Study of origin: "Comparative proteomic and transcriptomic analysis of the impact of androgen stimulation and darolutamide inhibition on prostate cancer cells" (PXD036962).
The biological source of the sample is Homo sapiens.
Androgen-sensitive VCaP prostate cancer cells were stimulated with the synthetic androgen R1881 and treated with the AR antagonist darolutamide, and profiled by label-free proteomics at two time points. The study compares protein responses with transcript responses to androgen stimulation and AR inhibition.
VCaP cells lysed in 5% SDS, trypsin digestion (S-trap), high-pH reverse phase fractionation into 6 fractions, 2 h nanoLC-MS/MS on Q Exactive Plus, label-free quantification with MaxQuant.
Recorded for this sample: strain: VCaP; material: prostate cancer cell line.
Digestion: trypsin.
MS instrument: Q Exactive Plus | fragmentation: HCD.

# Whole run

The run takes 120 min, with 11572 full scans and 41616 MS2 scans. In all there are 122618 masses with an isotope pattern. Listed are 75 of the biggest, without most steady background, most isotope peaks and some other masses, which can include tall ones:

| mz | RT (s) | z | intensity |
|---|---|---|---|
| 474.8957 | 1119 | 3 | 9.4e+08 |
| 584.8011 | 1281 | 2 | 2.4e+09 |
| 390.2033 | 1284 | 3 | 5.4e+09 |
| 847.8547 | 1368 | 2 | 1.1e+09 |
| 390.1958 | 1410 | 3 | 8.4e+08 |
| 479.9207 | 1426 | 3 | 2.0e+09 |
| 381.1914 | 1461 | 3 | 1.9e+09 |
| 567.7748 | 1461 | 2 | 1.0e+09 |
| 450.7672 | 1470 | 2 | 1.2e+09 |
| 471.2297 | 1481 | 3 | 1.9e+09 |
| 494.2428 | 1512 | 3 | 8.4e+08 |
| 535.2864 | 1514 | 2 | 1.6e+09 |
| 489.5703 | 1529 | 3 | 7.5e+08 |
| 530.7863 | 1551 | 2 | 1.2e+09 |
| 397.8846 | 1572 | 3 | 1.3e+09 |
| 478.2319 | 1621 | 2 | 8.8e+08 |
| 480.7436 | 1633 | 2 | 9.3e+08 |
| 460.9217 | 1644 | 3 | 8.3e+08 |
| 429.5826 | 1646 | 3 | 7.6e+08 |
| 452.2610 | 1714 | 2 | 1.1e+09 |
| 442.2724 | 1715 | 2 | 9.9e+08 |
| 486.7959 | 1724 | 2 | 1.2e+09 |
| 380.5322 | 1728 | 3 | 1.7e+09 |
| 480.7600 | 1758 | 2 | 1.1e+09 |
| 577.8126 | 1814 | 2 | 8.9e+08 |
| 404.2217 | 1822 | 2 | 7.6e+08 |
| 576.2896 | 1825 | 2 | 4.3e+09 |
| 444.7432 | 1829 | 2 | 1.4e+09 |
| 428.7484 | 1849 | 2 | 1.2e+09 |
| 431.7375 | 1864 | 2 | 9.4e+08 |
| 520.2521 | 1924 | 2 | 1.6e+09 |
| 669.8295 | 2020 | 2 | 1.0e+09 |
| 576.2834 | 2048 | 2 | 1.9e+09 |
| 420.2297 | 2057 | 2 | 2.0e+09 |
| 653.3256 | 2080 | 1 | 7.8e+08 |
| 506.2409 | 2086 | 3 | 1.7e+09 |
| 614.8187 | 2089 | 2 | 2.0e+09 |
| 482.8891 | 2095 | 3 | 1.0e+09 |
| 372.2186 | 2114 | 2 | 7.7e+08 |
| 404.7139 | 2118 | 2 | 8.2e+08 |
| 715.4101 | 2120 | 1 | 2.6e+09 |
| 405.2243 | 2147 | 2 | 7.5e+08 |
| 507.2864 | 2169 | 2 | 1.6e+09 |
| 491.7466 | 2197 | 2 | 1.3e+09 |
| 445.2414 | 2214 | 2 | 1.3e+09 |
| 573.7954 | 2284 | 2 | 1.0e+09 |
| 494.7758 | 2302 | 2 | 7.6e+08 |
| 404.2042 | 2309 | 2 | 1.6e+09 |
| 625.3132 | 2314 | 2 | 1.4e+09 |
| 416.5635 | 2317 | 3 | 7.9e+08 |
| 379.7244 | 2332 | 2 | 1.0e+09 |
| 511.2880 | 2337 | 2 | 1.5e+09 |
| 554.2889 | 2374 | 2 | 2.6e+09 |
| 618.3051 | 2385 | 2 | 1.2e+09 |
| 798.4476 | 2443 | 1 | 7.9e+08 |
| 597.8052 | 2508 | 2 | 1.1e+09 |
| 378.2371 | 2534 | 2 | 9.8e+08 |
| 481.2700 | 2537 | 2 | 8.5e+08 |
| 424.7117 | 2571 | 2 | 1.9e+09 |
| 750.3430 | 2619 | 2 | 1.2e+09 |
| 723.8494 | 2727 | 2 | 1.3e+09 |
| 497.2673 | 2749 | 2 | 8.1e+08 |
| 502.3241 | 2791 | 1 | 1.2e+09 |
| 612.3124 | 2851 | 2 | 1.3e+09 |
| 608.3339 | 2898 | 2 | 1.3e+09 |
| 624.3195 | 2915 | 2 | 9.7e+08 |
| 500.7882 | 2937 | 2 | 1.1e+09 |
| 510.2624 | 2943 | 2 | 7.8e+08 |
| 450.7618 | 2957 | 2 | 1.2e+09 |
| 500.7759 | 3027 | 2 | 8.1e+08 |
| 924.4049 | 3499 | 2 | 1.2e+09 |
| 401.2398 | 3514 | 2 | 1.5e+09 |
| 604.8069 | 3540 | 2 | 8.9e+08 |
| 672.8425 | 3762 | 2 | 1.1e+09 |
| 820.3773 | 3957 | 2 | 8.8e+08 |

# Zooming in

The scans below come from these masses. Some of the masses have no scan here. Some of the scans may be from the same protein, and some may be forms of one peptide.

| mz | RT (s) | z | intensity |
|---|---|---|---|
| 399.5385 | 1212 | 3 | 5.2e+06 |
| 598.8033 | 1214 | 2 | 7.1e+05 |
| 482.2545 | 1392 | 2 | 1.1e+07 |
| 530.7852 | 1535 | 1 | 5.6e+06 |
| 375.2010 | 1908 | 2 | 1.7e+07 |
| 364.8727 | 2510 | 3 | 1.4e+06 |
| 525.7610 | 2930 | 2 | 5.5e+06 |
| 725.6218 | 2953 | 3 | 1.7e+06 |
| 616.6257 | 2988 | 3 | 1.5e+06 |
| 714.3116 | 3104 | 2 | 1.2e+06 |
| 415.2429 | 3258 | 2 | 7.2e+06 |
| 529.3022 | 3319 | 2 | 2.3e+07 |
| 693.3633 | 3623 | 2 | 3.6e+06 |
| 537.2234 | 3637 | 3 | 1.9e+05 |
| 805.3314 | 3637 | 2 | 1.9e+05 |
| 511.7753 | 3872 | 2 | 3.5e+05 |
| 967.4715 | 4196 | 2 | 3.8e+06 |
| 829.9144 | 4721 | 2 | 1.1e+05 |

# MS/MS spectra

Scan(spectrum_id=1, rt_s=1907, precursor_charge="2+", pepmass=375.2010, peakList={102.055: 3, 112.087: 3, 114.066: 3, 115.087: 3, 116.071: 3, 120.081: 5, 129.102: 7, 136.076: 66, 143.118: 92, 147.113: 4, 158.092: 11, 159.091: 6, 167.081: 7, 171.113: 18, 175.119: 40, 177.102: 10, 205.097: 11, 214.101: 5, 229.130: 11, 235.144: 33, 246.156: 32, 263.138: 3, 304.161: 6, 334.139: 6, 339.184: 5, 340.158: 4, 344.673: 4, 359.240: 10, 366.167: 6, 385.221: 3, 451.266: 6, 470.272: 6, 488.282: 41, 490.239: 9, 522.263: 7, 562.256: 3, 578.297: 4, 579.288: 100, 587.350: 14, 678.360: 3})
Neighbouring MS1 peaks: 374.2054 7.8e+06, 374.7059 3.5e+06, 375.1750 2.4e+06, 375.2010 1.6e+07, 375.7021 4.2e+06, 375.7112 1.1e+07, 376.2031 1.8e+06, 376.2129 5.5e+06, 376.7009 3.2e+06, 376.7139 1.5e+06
Matches:
  AVGFEAR, 99%
From: Peptide-N(4)-(N-acetyl-beta-glucosaminyl)asparagine amidase (NGLY1, Q96IV0)
Peaks accounted for:
102.055 immonium E
112.087 immonium R-NH3
120.081 immonium F
143.118 a2
158.092 y1-NH3
171.113 b2
175.119 y1
177.102 GF-CO internal
205.097 GF internal
229.130 y2-NH3
246.156 y2
334.139 GFE internal
522.263 y4
562.256 y5-NH3
579.288 y5
678.360 y6

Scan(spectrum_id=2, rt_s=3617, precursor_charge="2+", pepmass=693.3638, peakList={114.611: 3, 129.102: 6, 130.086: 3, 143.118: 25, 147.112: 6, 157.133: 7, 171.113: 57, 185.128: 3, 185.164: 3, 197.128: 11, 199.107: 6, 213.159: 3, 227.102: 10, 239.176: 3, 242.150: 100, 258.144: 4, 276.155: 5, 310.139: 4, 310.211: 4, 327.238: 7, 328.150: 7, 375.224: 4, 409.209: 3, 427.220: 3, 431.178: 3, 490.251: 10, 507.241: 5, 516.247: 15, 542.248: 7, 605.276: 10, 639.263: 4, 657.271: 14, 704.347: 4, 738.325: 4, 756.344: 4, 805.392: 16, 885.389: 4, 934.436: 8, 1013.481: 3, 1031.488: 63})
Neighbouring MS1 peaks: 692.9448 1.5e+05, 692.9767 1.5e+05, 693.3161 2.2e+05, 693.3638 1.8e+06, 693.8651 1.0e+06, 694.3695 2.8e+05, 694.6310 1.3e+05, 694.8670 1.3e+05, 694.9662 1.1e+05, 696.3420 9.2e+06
Matches:
  GIALPETVDDVEK, 99%
From: Solute carrier family 22 member 3 (SLC22A3, O75751)
Peaks accounted for:
129.102 y1-H2O
130.086 y1-NH3
143.118 a2
147.112 y1
157.133 IA-CO internal
171.113 b2
185.128 IA internal
199.107 PE-CO internal
227.102 PE internal
242.150 b3
258.144 y2-H2O
276.155 y2
310.139 PET-H2O internal
328.150 PET internal
375.224 y3
427.220 PETV internal
431.178 TVDD internal
490.251 y4
507.241 y9-H2O++
516.247 y9++
542.248 PETVD internal
605.276 y5
657.271 PETVDD internal
704.347 y6
805.392 y7
934.436 y8
1013.481 y9-H2O
1031.488 y9

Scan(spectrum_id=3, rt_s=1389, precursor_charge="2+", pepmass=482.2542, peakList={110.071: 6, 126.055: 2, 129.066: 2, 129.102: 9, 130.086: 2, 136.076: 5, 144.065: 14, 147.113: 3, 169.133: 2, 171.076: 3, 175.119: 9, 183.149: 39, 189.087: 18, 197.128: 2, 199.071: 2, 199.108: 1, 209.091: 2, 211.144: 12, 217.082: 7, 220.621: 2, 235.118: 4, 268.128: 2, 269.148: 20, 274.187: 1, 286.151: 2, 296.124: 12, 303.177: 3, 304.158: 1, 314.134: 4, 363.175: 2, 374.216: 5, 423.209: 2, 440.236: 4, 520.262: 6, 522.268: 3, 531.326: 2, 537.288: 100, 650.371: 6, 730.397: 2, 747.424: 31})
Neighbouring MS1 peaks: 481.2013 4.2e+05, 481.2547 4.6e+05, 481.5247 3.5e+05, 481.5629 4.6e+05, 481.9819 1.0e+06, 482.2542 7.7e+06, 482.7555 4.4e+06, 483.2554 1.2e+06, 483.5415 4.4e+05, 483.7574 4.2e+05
Matches:
  DTPIPHQR, 99%
From: Bone morphogenetic protein receptor type-1B (BMPR1B, O00238)
Peaks accounted for:
110.071 immonium H
175.119 y1
183.149 PI-CO internal
189.087 a2
199.071 b2-H2O
199.108 TP internal
211.144 PI internal
217.082 b2
235.118 PH internal
269.148 y4++
286.151 y2-NH3
296.124 b3-H2O
303.177 y2
314.134 b3
363.175 PHQ internal
374.216 y6++
423.209 y3-NH3
440.236 y3
520.262 y4-NH3
537.288 y4
650.371 y5
730.397 y6-NH3
747.424 y6

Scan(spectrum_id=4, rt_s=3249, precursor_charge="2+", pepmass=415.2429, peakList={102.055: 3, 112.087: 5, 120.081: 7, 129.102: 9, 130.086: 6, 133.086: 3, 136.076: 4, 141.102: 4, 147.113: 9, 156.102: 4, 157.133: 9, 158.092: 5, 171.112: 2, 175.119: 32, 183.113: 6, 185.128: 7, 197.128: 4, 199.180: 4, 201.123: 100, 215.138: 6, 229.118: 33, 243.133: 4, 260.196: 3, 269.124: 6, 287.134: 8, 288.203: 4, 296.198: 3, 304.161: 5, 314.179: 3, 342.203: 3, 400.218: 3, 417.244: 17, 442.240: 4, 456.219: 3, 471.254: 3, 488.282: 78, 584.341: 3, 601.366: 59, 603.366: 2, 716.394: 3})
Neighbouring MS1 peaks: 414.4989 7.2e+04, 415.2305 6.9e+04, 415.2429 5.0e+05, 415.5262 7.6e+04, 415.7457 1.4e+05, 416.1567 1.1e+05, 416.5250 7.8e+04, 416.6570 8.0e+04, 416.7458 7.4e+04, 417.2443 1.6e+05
Matches:
  DLIAIER, 65%
  DILALER, 15%
The sequence fits with Ile and with Leu.
From: Peptide-N(4)-(N-acetyl-beta-glucosaminyl)asparagine amidase (NGLY1, Q96IV0) (or a close relative)
Peaks accounted for, assuming the first:
102.055 immonium E
112.087 immonium R-NH3
157.133 IA-CO internal
158.092 y1-NH3
175.119 y1
185.128 IA internal
201.123 a2
215.138 IE-CO internal
229.118 b2
243.133 IE internal
287.134 y2-NH3
304.161 y2
342.203 b3
400.218 y3-NH3
417.244 y3
471.254 y4-NH3
488.282 y4
584.341 y5-NH3
601.366 y5

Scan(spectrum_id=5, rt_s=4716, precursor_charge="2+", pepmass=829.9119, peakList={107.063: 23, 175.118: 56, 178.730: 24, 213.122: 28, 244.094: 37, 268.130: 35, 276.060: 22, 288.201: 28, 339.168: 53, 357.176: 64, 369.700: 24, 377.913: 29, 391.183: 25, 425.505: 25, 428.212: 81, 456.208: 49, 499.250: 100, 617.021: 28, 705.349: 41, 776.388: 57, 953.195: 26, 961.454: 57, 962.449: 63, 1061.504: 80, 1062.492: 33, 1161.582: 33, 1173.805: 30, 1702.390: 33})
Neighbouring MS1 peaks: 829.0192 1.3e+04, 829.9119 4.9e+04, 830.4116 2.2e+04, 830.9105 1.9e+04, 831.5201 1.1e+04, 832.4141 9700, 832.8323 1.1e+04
Matches:
  (ac)-AATAAAVVAEEDTELR, 90%
From: Centrosomal protein 43 (CEP43, O95684)
Peaks accounted for:
175.118 y1
268.130 b3-H2O
288.201 y2
339.168 b4-H2O
357.176 b4
428.212 b5
499.250 b6
962.449 y8
1061.504 y9

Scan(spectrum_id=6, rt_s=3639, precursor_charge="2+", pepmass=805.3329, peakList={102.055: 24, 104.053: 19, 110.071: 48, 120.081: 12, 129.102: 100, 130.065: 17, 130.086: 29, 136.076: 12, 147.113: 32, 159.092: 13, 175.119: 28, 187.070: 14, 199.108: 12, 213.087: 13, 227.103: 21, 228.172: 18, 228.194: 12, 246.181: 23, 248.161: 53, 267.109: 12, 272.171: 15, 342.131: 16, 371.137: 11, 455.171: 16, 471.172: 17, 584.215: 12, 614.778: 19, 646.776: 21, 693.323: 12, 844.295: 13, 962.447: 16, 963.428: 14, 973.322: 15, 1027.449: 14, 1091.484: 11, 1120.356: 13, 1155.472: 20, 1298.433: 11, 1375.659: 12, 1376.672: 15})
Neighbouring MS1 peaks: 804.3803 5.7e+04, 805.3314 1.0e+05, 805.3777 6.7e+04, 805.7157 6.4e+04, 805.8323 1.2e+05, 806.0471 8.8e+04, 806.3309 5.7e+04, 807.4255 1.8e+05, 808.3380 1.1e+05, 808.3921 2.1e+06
Matches:
  DAMHEMEEM(ox)IETK, 90%
  DAMHEM(ox)EEMIETK, 10%
Same sequence; the site is what is uncertain.
From: Nucleolar protein 14 (NOP14, P78316)
Peaks accounted for, assuming the first:
102.055 immonium E
104.053 immonium M
110.071 immonium H
129.102 y1-H2O
130.086 y1-NH3
147.113 y1
187.070 b2
248.161 y2
455.171 b4
584.215 b5
614.778 y10-CH4SO++
646.776 y10++
844.295 b7
962.447 y8-CH4SO
973.322 b8
1091.484 y9-CH4SO
1120.356 b9
1155.472 y9

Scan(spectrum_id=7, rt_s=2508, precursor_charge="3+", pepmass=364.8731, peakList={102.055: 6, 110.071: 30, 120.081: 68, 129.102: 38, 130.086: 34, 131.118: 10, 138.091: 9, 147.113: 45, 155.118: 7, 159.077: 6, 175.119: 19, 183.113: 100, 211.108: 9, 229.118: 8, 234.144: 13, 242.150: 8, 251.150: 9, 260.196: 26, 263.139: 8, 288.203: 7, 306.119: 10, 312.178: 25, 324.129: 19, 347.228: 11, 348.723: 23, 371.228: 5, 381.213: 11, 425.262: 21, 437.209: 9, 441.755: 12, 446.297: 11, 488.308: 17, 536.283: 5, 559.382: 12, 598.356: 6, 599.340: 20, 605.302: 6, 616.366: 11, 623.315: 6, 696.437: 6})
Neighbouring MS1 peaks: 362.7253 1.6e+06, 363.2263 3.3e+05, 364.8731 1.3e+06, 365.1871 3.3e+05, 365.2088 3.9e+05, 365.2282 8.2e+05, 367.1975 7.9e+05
Matches:
  E(-h2o)VGEHLVSIK, 75%
  EVGE(-h2o)HLVSIK, 15%
Same sequence; the site is what is uncertain.
From: Filamin-B (FLNB, O75369)
Peaks accounted for, assuming the first:
102.055 immonium E
110.071 immonium H
129.102 y1-H2O
130.086 y1-NH3
147.113 y1
183.113 a2
211.108 b2
251.150 HL internal
260.196 y2
306.119 GEH-H2O internal
324.129 GEH internal
347.228 y3
348.723 y6++
441.755 y8++
446.297 y4
559.382 y5
696.437 y6

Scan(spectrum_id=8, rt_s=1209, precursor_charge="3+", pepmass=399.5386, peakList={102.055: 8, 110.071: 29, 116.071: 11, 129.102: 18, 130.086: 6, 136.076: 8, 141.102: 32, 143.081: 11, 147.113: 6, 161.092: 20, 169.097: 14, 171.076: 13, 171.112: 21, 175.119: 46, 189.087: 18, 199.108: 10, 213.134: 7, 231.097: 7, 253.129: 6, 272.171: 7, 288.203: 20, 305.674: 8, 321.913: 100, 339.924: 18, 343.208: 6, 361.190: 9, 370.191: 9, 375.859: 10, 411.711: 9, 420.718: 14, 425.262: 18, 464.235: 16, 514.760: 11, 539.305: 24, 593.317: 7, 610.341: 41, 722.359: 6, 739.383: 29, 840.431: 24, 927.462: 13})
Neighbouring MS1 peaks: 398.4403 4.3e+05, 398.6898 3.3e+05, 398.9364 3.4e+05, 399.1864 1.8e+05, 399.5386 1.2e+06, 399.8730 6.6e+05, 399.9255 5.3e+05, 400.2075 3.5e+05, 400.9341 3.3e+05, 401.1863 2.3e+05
Matches:
  APTSTEANHIR, 99%
From: Nucleolar protein 14 (NOP14, P78316)
Peaks accounted for:
102.055 immonium E
110.071 immonium H
141.102 a2
161.092 TS-CO internal
169.097 b2
171.076 TS-H2O internal
171.112 PT-CO internal
175.119 y1
189.087 TS internal
199.108 PT internal
213.134 y3++
231.097 TE internal
288.203 y2
305.674 y5++
361.190 y6-H2O++
370.191 y6++
375.859 y10+++
411.711 y7-H2O++
420.718 y7++
425.262 y3
464.235 y8++
514.760 y9++
539.305 y4
593.317 y5-NH3
610.341 y5
722.359 y6-NH3
739.383 y6
840.431 y7
927.462 y8

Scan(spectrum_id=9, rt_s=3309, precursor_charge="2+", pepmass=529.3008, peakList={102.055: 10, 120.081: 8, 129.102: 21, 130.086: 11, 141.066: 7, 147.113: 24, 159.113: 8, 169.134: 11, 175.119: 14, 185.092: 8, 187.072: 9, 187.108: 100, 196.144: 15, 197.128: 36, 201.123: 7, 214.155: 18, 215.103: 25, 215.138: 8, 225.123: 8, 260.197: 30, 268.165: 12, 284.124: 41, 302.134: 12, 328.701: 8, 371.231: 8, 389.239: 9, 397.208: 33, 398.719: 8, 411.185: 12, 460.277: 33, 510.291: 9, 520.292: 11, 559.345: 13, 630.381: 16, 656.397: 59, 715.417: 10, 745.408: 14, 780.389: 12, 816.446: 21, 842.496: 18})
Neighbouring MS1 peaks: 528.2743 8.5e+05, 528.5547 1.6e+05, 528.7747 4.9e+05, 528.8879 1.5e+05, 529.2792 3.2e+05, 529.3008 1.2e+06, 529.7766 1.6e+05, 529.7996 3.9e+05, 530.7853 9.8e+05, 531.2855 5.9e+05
Matches:
  DVSVPVAEIK with an M+1 precursor, 80%
  QLADAVAELK, 10%
The fragments do not clearly separate these candidates.
From: Phosphofurin acidic cluster sorting protein 1 (PACS1, Q6VY07), if the peptide is right
Peaks accounted for, assuming the first:
102.055 immonium E
129.102 y1-H2O
130.086 y1-NH3
147.113 y1
169.134 VP-CO internal
187.108 a2
197.128 VP internal
215.103 b2
260.197 y2
268.165 PVA internal
284.124 b3-H2O
302.134 b3
328.701 y6++
371.231 y3-H2O
389.239 y3
397.208 PVAE internal
460.277 y4
510.291 PVAEI internal
520.292 precursor-NH3++
559.345 y5
656.397 y6
842.496 y8

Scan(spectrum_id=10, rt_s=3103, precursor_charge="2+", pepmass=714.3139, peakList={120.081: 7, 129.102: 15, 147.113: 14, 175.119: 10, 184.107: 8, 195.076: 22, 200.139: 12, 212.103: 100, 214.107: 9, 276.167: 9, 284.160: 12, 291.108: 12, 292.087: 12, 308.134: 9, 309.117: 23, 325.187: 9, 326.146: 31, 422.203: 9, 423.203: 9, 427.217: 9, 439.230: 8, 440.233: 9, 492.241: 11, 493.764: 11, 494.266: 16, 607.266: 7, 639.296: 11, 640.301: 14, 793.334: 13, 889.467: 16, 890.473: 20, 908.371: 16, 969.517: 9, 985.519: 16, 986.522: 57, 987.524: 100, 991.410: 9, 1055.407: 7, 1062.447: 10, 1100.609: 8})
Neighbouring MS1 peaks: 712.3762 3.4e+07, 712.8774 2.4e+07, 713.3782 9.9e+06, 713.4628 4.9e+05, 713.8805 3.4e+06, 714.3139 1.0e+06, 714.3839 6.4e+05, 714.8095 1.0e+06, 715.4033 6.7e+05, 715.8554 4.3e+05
Matches:
  STLAM(ox)DWDSETR, 90%
From: Ubiquitin carboxyl-terminal hydrolase 4 (USP4, Q13107)
Peaks accounted for:
175.119 y1
276.167 y2
284.160 b3-H2O
492.241 y4
607.266 y5
793.334 y6
908.371 y7
991.410 y8-CH4SO
1055.407 y8
1062.447 y9-CH4SO

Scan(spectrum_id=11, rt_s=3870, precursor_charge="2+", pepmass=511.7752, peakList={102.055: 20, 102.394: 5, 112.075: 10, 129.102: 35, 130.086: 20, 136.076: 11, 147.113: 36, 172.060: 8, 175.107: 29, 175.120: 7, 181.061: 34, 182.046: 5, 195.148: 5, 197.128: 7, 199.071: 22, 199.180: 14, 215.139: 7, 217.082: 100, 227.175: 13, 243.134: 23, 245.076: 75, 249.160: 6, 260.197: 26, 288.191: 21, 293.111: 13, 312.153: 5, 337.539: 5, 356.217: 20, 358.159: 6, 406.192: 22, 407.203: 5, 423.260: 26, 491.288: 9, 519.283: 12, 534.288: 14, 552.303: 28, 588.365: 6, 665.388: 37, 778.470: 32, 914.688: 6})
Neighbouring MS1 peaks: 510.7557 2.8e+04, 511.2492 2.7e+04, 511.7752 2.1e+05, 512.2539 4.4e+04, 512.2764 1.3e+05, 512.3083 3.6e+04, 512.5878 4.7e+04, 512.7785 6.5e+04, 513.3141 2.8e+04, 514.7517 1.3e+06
Matches:
  DELIEYIK, 99%
From: Coiled-coil domain-containing protein 91 (CCDC91, Q7Z6B0)
Peaks accounted for:
102.055 immonium E
129.102 y1-H2O
130.086 y1-NH3
136.076 immonium Y
147.113 y1
199.180 LI-CO internal
215.139 EL-CO internal
217.082 a2
227.175 LI internal
243.134 EL internal
245.076 b2
260.197 y2
293.111 EY internal
356.217 ELI internal
358.159 b3
423.260 y3
519.283 LIEY internal
534.288 y4-H2O
552.303 y4
665.388 y5
778.470 y6

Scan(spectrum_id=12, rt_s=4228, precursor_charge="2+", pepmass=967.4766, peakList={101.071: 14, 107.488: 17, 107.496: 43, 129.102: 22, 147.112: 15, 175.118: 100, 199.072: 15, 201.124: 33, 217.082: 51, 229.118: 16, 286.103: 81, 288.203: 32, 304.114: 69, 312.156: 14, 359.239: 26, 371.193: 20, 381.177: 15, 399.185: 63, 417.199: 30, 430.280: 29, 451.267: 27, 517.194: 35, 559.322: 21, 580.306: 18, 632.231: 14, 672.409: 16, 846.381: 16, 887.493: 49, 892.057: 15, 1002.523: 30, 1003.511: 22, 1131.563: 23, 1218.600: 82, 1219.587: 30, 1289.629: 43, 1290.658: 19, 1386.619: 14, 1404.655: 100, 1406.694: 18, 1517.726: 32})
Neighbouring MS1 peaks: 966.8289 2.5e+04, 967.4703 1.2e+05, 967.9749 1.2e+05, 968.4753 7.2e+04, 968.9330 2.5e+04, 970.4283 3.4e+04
Matches:
  SESLIDASEDSQLEAAIR, 99%
From: UBX domain-containing protein 7 (UBXN7, O94888)
Peaks accounted for:
101.071 immonium Q
175.118 y1
199.072 b2-H2O
201.124 SL internal
217.082 b2
229.118 ID internal
286.103 b3-H2O
288.203 y2
304.114 b3
359.239 y3
371.193 QLE internal
399.185 b4-H2O
417.199 b4
430.280 y4
559.322 y5
672.409 y6
887.493 y8
1002.523 y9
1131.563 y10
1218.600 y11
1289.629 y12
1404.655 y13
1517.726 y14

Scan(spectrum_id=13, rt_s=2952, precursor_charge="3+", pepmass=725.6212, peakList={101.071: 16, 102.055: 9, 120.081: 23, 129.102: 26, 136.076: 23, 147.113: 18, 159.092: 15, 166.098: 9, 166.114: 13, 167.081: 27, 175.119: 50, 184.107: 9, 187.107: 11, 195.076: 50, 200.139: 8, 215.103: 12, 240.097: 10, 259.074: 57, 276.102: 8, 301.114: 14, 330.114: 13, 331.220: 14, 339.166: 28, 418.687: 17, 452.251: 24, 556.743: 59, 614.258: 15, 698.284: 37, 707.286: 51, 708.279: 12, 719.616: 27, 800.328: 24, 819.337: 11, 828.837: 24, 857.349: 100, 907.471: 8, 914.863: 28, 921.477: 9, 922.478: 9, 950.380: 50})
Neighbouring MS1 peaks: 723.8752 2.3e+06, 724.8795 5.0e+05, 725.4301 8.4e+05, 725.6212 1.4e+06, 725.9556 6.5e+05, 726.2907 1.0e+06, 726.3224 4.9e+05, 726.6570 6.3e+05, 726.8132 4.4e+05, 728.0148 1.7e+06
Matches:
  QM(ox)ADGGWGEDFESC(cam)EERR, 99%
From: Lanosterol synthase (LSS, P48449)
Peaks accounted for:
101.071 a1
102.055 immonium E
120.081 immonium F
159.092 immonium W
166.114 y2++
175.119 y1
259.074 b2-NH3
276.102 b2
301.114 ADGG internal
330.114 b3-NH3
331.220 y2
418.687 y6++
556.743 y8++
614.258 y9++
698.284 y11-H2O++
707.286 y11++
719.616 precursor-H2O+++
800.328 y12++
819.337 y6-NH3
828.837 y13++
857.349 y14++
914.863 y15++
950.380 y16++

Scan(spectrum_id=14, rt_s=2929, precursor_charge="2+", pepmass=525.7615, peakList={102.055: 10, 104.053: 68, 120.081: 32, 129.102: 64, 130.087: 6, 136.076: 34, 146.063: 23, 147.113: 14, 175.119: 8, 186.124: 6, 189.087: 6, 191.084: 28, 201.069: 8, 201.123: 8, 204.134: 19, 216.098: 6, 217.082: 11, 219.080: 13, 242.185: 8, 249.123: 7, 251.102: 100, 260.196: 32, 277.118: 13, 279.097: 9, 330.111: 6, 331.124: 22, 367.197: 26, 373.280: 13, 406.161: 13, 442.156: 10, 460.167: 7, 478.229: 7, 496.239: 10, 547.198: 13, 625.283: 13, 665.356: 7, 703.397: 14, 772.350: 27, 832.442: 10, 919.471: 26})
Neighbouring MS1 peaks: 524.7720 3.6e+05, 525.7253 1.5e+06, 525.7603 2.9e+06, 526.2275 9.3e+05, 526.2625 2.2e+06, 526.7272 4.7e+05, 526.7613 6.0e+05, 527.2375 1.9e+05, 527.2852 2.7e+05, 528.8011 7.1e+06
Matches:
  MSESQDIKL, 99%
From: Bone morphogenetic protein receptor type-1B (BMPR1B, O00238)
Peaks accounted for:
102.055 immonium E
104.053 immonium M
191.084 a2
201.069 b2-H2O
219.080 b2
242.185 y2-H2O
260.196 y2
330.111 b3-H2O
331.124 SQD internal
373.280 y3
460.167 ESQD internal
703.397 y6
832.442 y7
919.471 y8

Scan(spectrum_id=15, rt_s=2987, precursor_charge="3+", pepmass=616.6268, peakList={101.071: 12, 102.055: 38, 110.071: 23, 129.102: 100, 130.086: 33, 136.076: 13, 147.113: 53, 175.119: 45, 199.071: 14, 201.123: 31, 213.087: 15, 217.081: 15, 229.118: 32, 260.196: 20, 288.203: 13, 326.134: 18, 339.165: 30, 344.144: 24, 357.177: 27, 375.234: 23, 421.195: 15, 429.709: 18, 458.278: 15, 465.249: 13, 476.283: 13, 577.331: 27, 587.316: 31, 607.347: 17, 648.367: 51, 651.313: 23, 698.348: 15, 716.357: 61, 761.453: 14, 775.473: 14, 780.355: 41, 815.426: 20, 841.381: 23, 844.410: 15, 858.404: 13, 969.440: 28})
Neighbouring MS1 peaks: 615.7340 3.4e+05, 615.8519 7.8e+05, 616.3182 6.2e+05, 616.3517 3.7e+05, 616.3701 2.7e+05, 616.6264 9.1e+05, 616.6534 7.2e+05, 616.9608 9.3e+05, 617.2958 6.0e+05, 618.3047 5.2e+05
Matches:
  VEVHFNDQVEEM(ox)SIR, 99%
From: Tubulin-specific chaperone cofactor E-like protein (TBCEL, Q5QJ74)
Peaks accounted for:
101.071 immonium Q
102.055 immonium E
110.071 immonium H
175.119 y1
201.123 a2
229.118 b2
288.203 y2
339.165 QVE-H2O internal
357.177 QVE internal
375.234 y3
421.195 b7++
465.249 b4
587.316 y5-CH4SO
651.313 y5
716.357 y6-CH4SO
780.355 y6
815.426 y7-CH4SO
841.381 b7
969.440 b8
Probably co-isolated: EKLTADPDSEIATTSLR, 3+, precursor 616.32. Ions: y4 476.283, y5 577.331, y6 648.367, y7 761.453

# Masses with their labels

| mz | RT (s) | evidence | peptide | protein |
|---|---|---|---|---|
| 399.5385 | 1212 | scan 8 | APTSTEANHIR | NOP14 |
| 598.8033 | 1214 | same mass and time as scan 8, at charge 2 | APTSTEANHIR | NOP14 |
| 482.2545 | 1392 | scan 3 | DTPIPHQR | BMPR1B |
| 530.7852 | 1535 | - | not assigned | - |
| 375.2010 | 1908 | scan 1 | AVGFEAR | NGLY1 |
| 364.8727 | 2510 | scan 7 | E(-h2o)VGEHLVSIK (site uncertain) | FLNB |
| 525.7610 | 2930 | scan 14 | MSESQDIKL | BMPR1B |
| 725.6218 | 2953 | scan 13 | QM(ox)ADGGWGEDFESC(cam)EERR | LSS |
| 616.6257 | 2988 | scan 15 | VEVHFNDQVEEM(ox)SIR | TBCEL |
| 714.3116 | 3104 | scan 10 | STLAM(ox)DWDSETR | USP4 |
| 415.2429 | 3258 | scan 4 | DLIAIER (I or L uncertain) | NGLY1 (or a close relative) |
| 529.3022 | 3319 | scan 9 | DVSVPVAEIK with an M+1 precursor (uncertain) | PACS1, if the peptide is right |
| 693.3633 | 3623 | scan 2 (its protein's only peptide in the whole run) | GIALPETVDDVEK | SLC22A3 (rests on one peptide) |
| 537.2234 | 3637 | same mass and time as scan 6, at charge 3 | DAMHEMEEM(ox)IETK (site uncertain) | NOP14 |
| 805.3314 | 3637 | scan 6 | DAMHEMEEM(ox)IETK (site uncertain) | NOP14 |
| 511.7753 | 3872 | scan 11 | DELIEYIK | CCDC91 |
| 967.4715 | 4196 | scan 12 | SESLIDASEDSQLEAAIR | UBXN7 |
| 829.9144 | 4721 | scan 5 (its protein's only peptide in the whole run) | (ac)-AATAAAVVAEEDTELR | CEP43 (rests on one peptide) |

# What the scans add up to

- Scans 1 and 4: 2 peptides of Peptide-N(4)-(N-acetyl-beta-glucosaminyl)asparagine amidase (NGLY1, Q96IV0). These scans cover residues 103-109 and 322-328 of its 654 residues. 1 of the peptides could also come from a close relative.
- Scans 3 and 14: 2 peptides of Bone morphogenetic protein receptor type-1B (BMPR1B, O00238). These scans cover residues 83-90 and 494-502 of its 502 residues.
- Scans 6 and 8: 2 peptides of Nucleolar protein 14 (NOP14, P78316). These scans cover residues 523-535 and 674-684 of its 857 residues.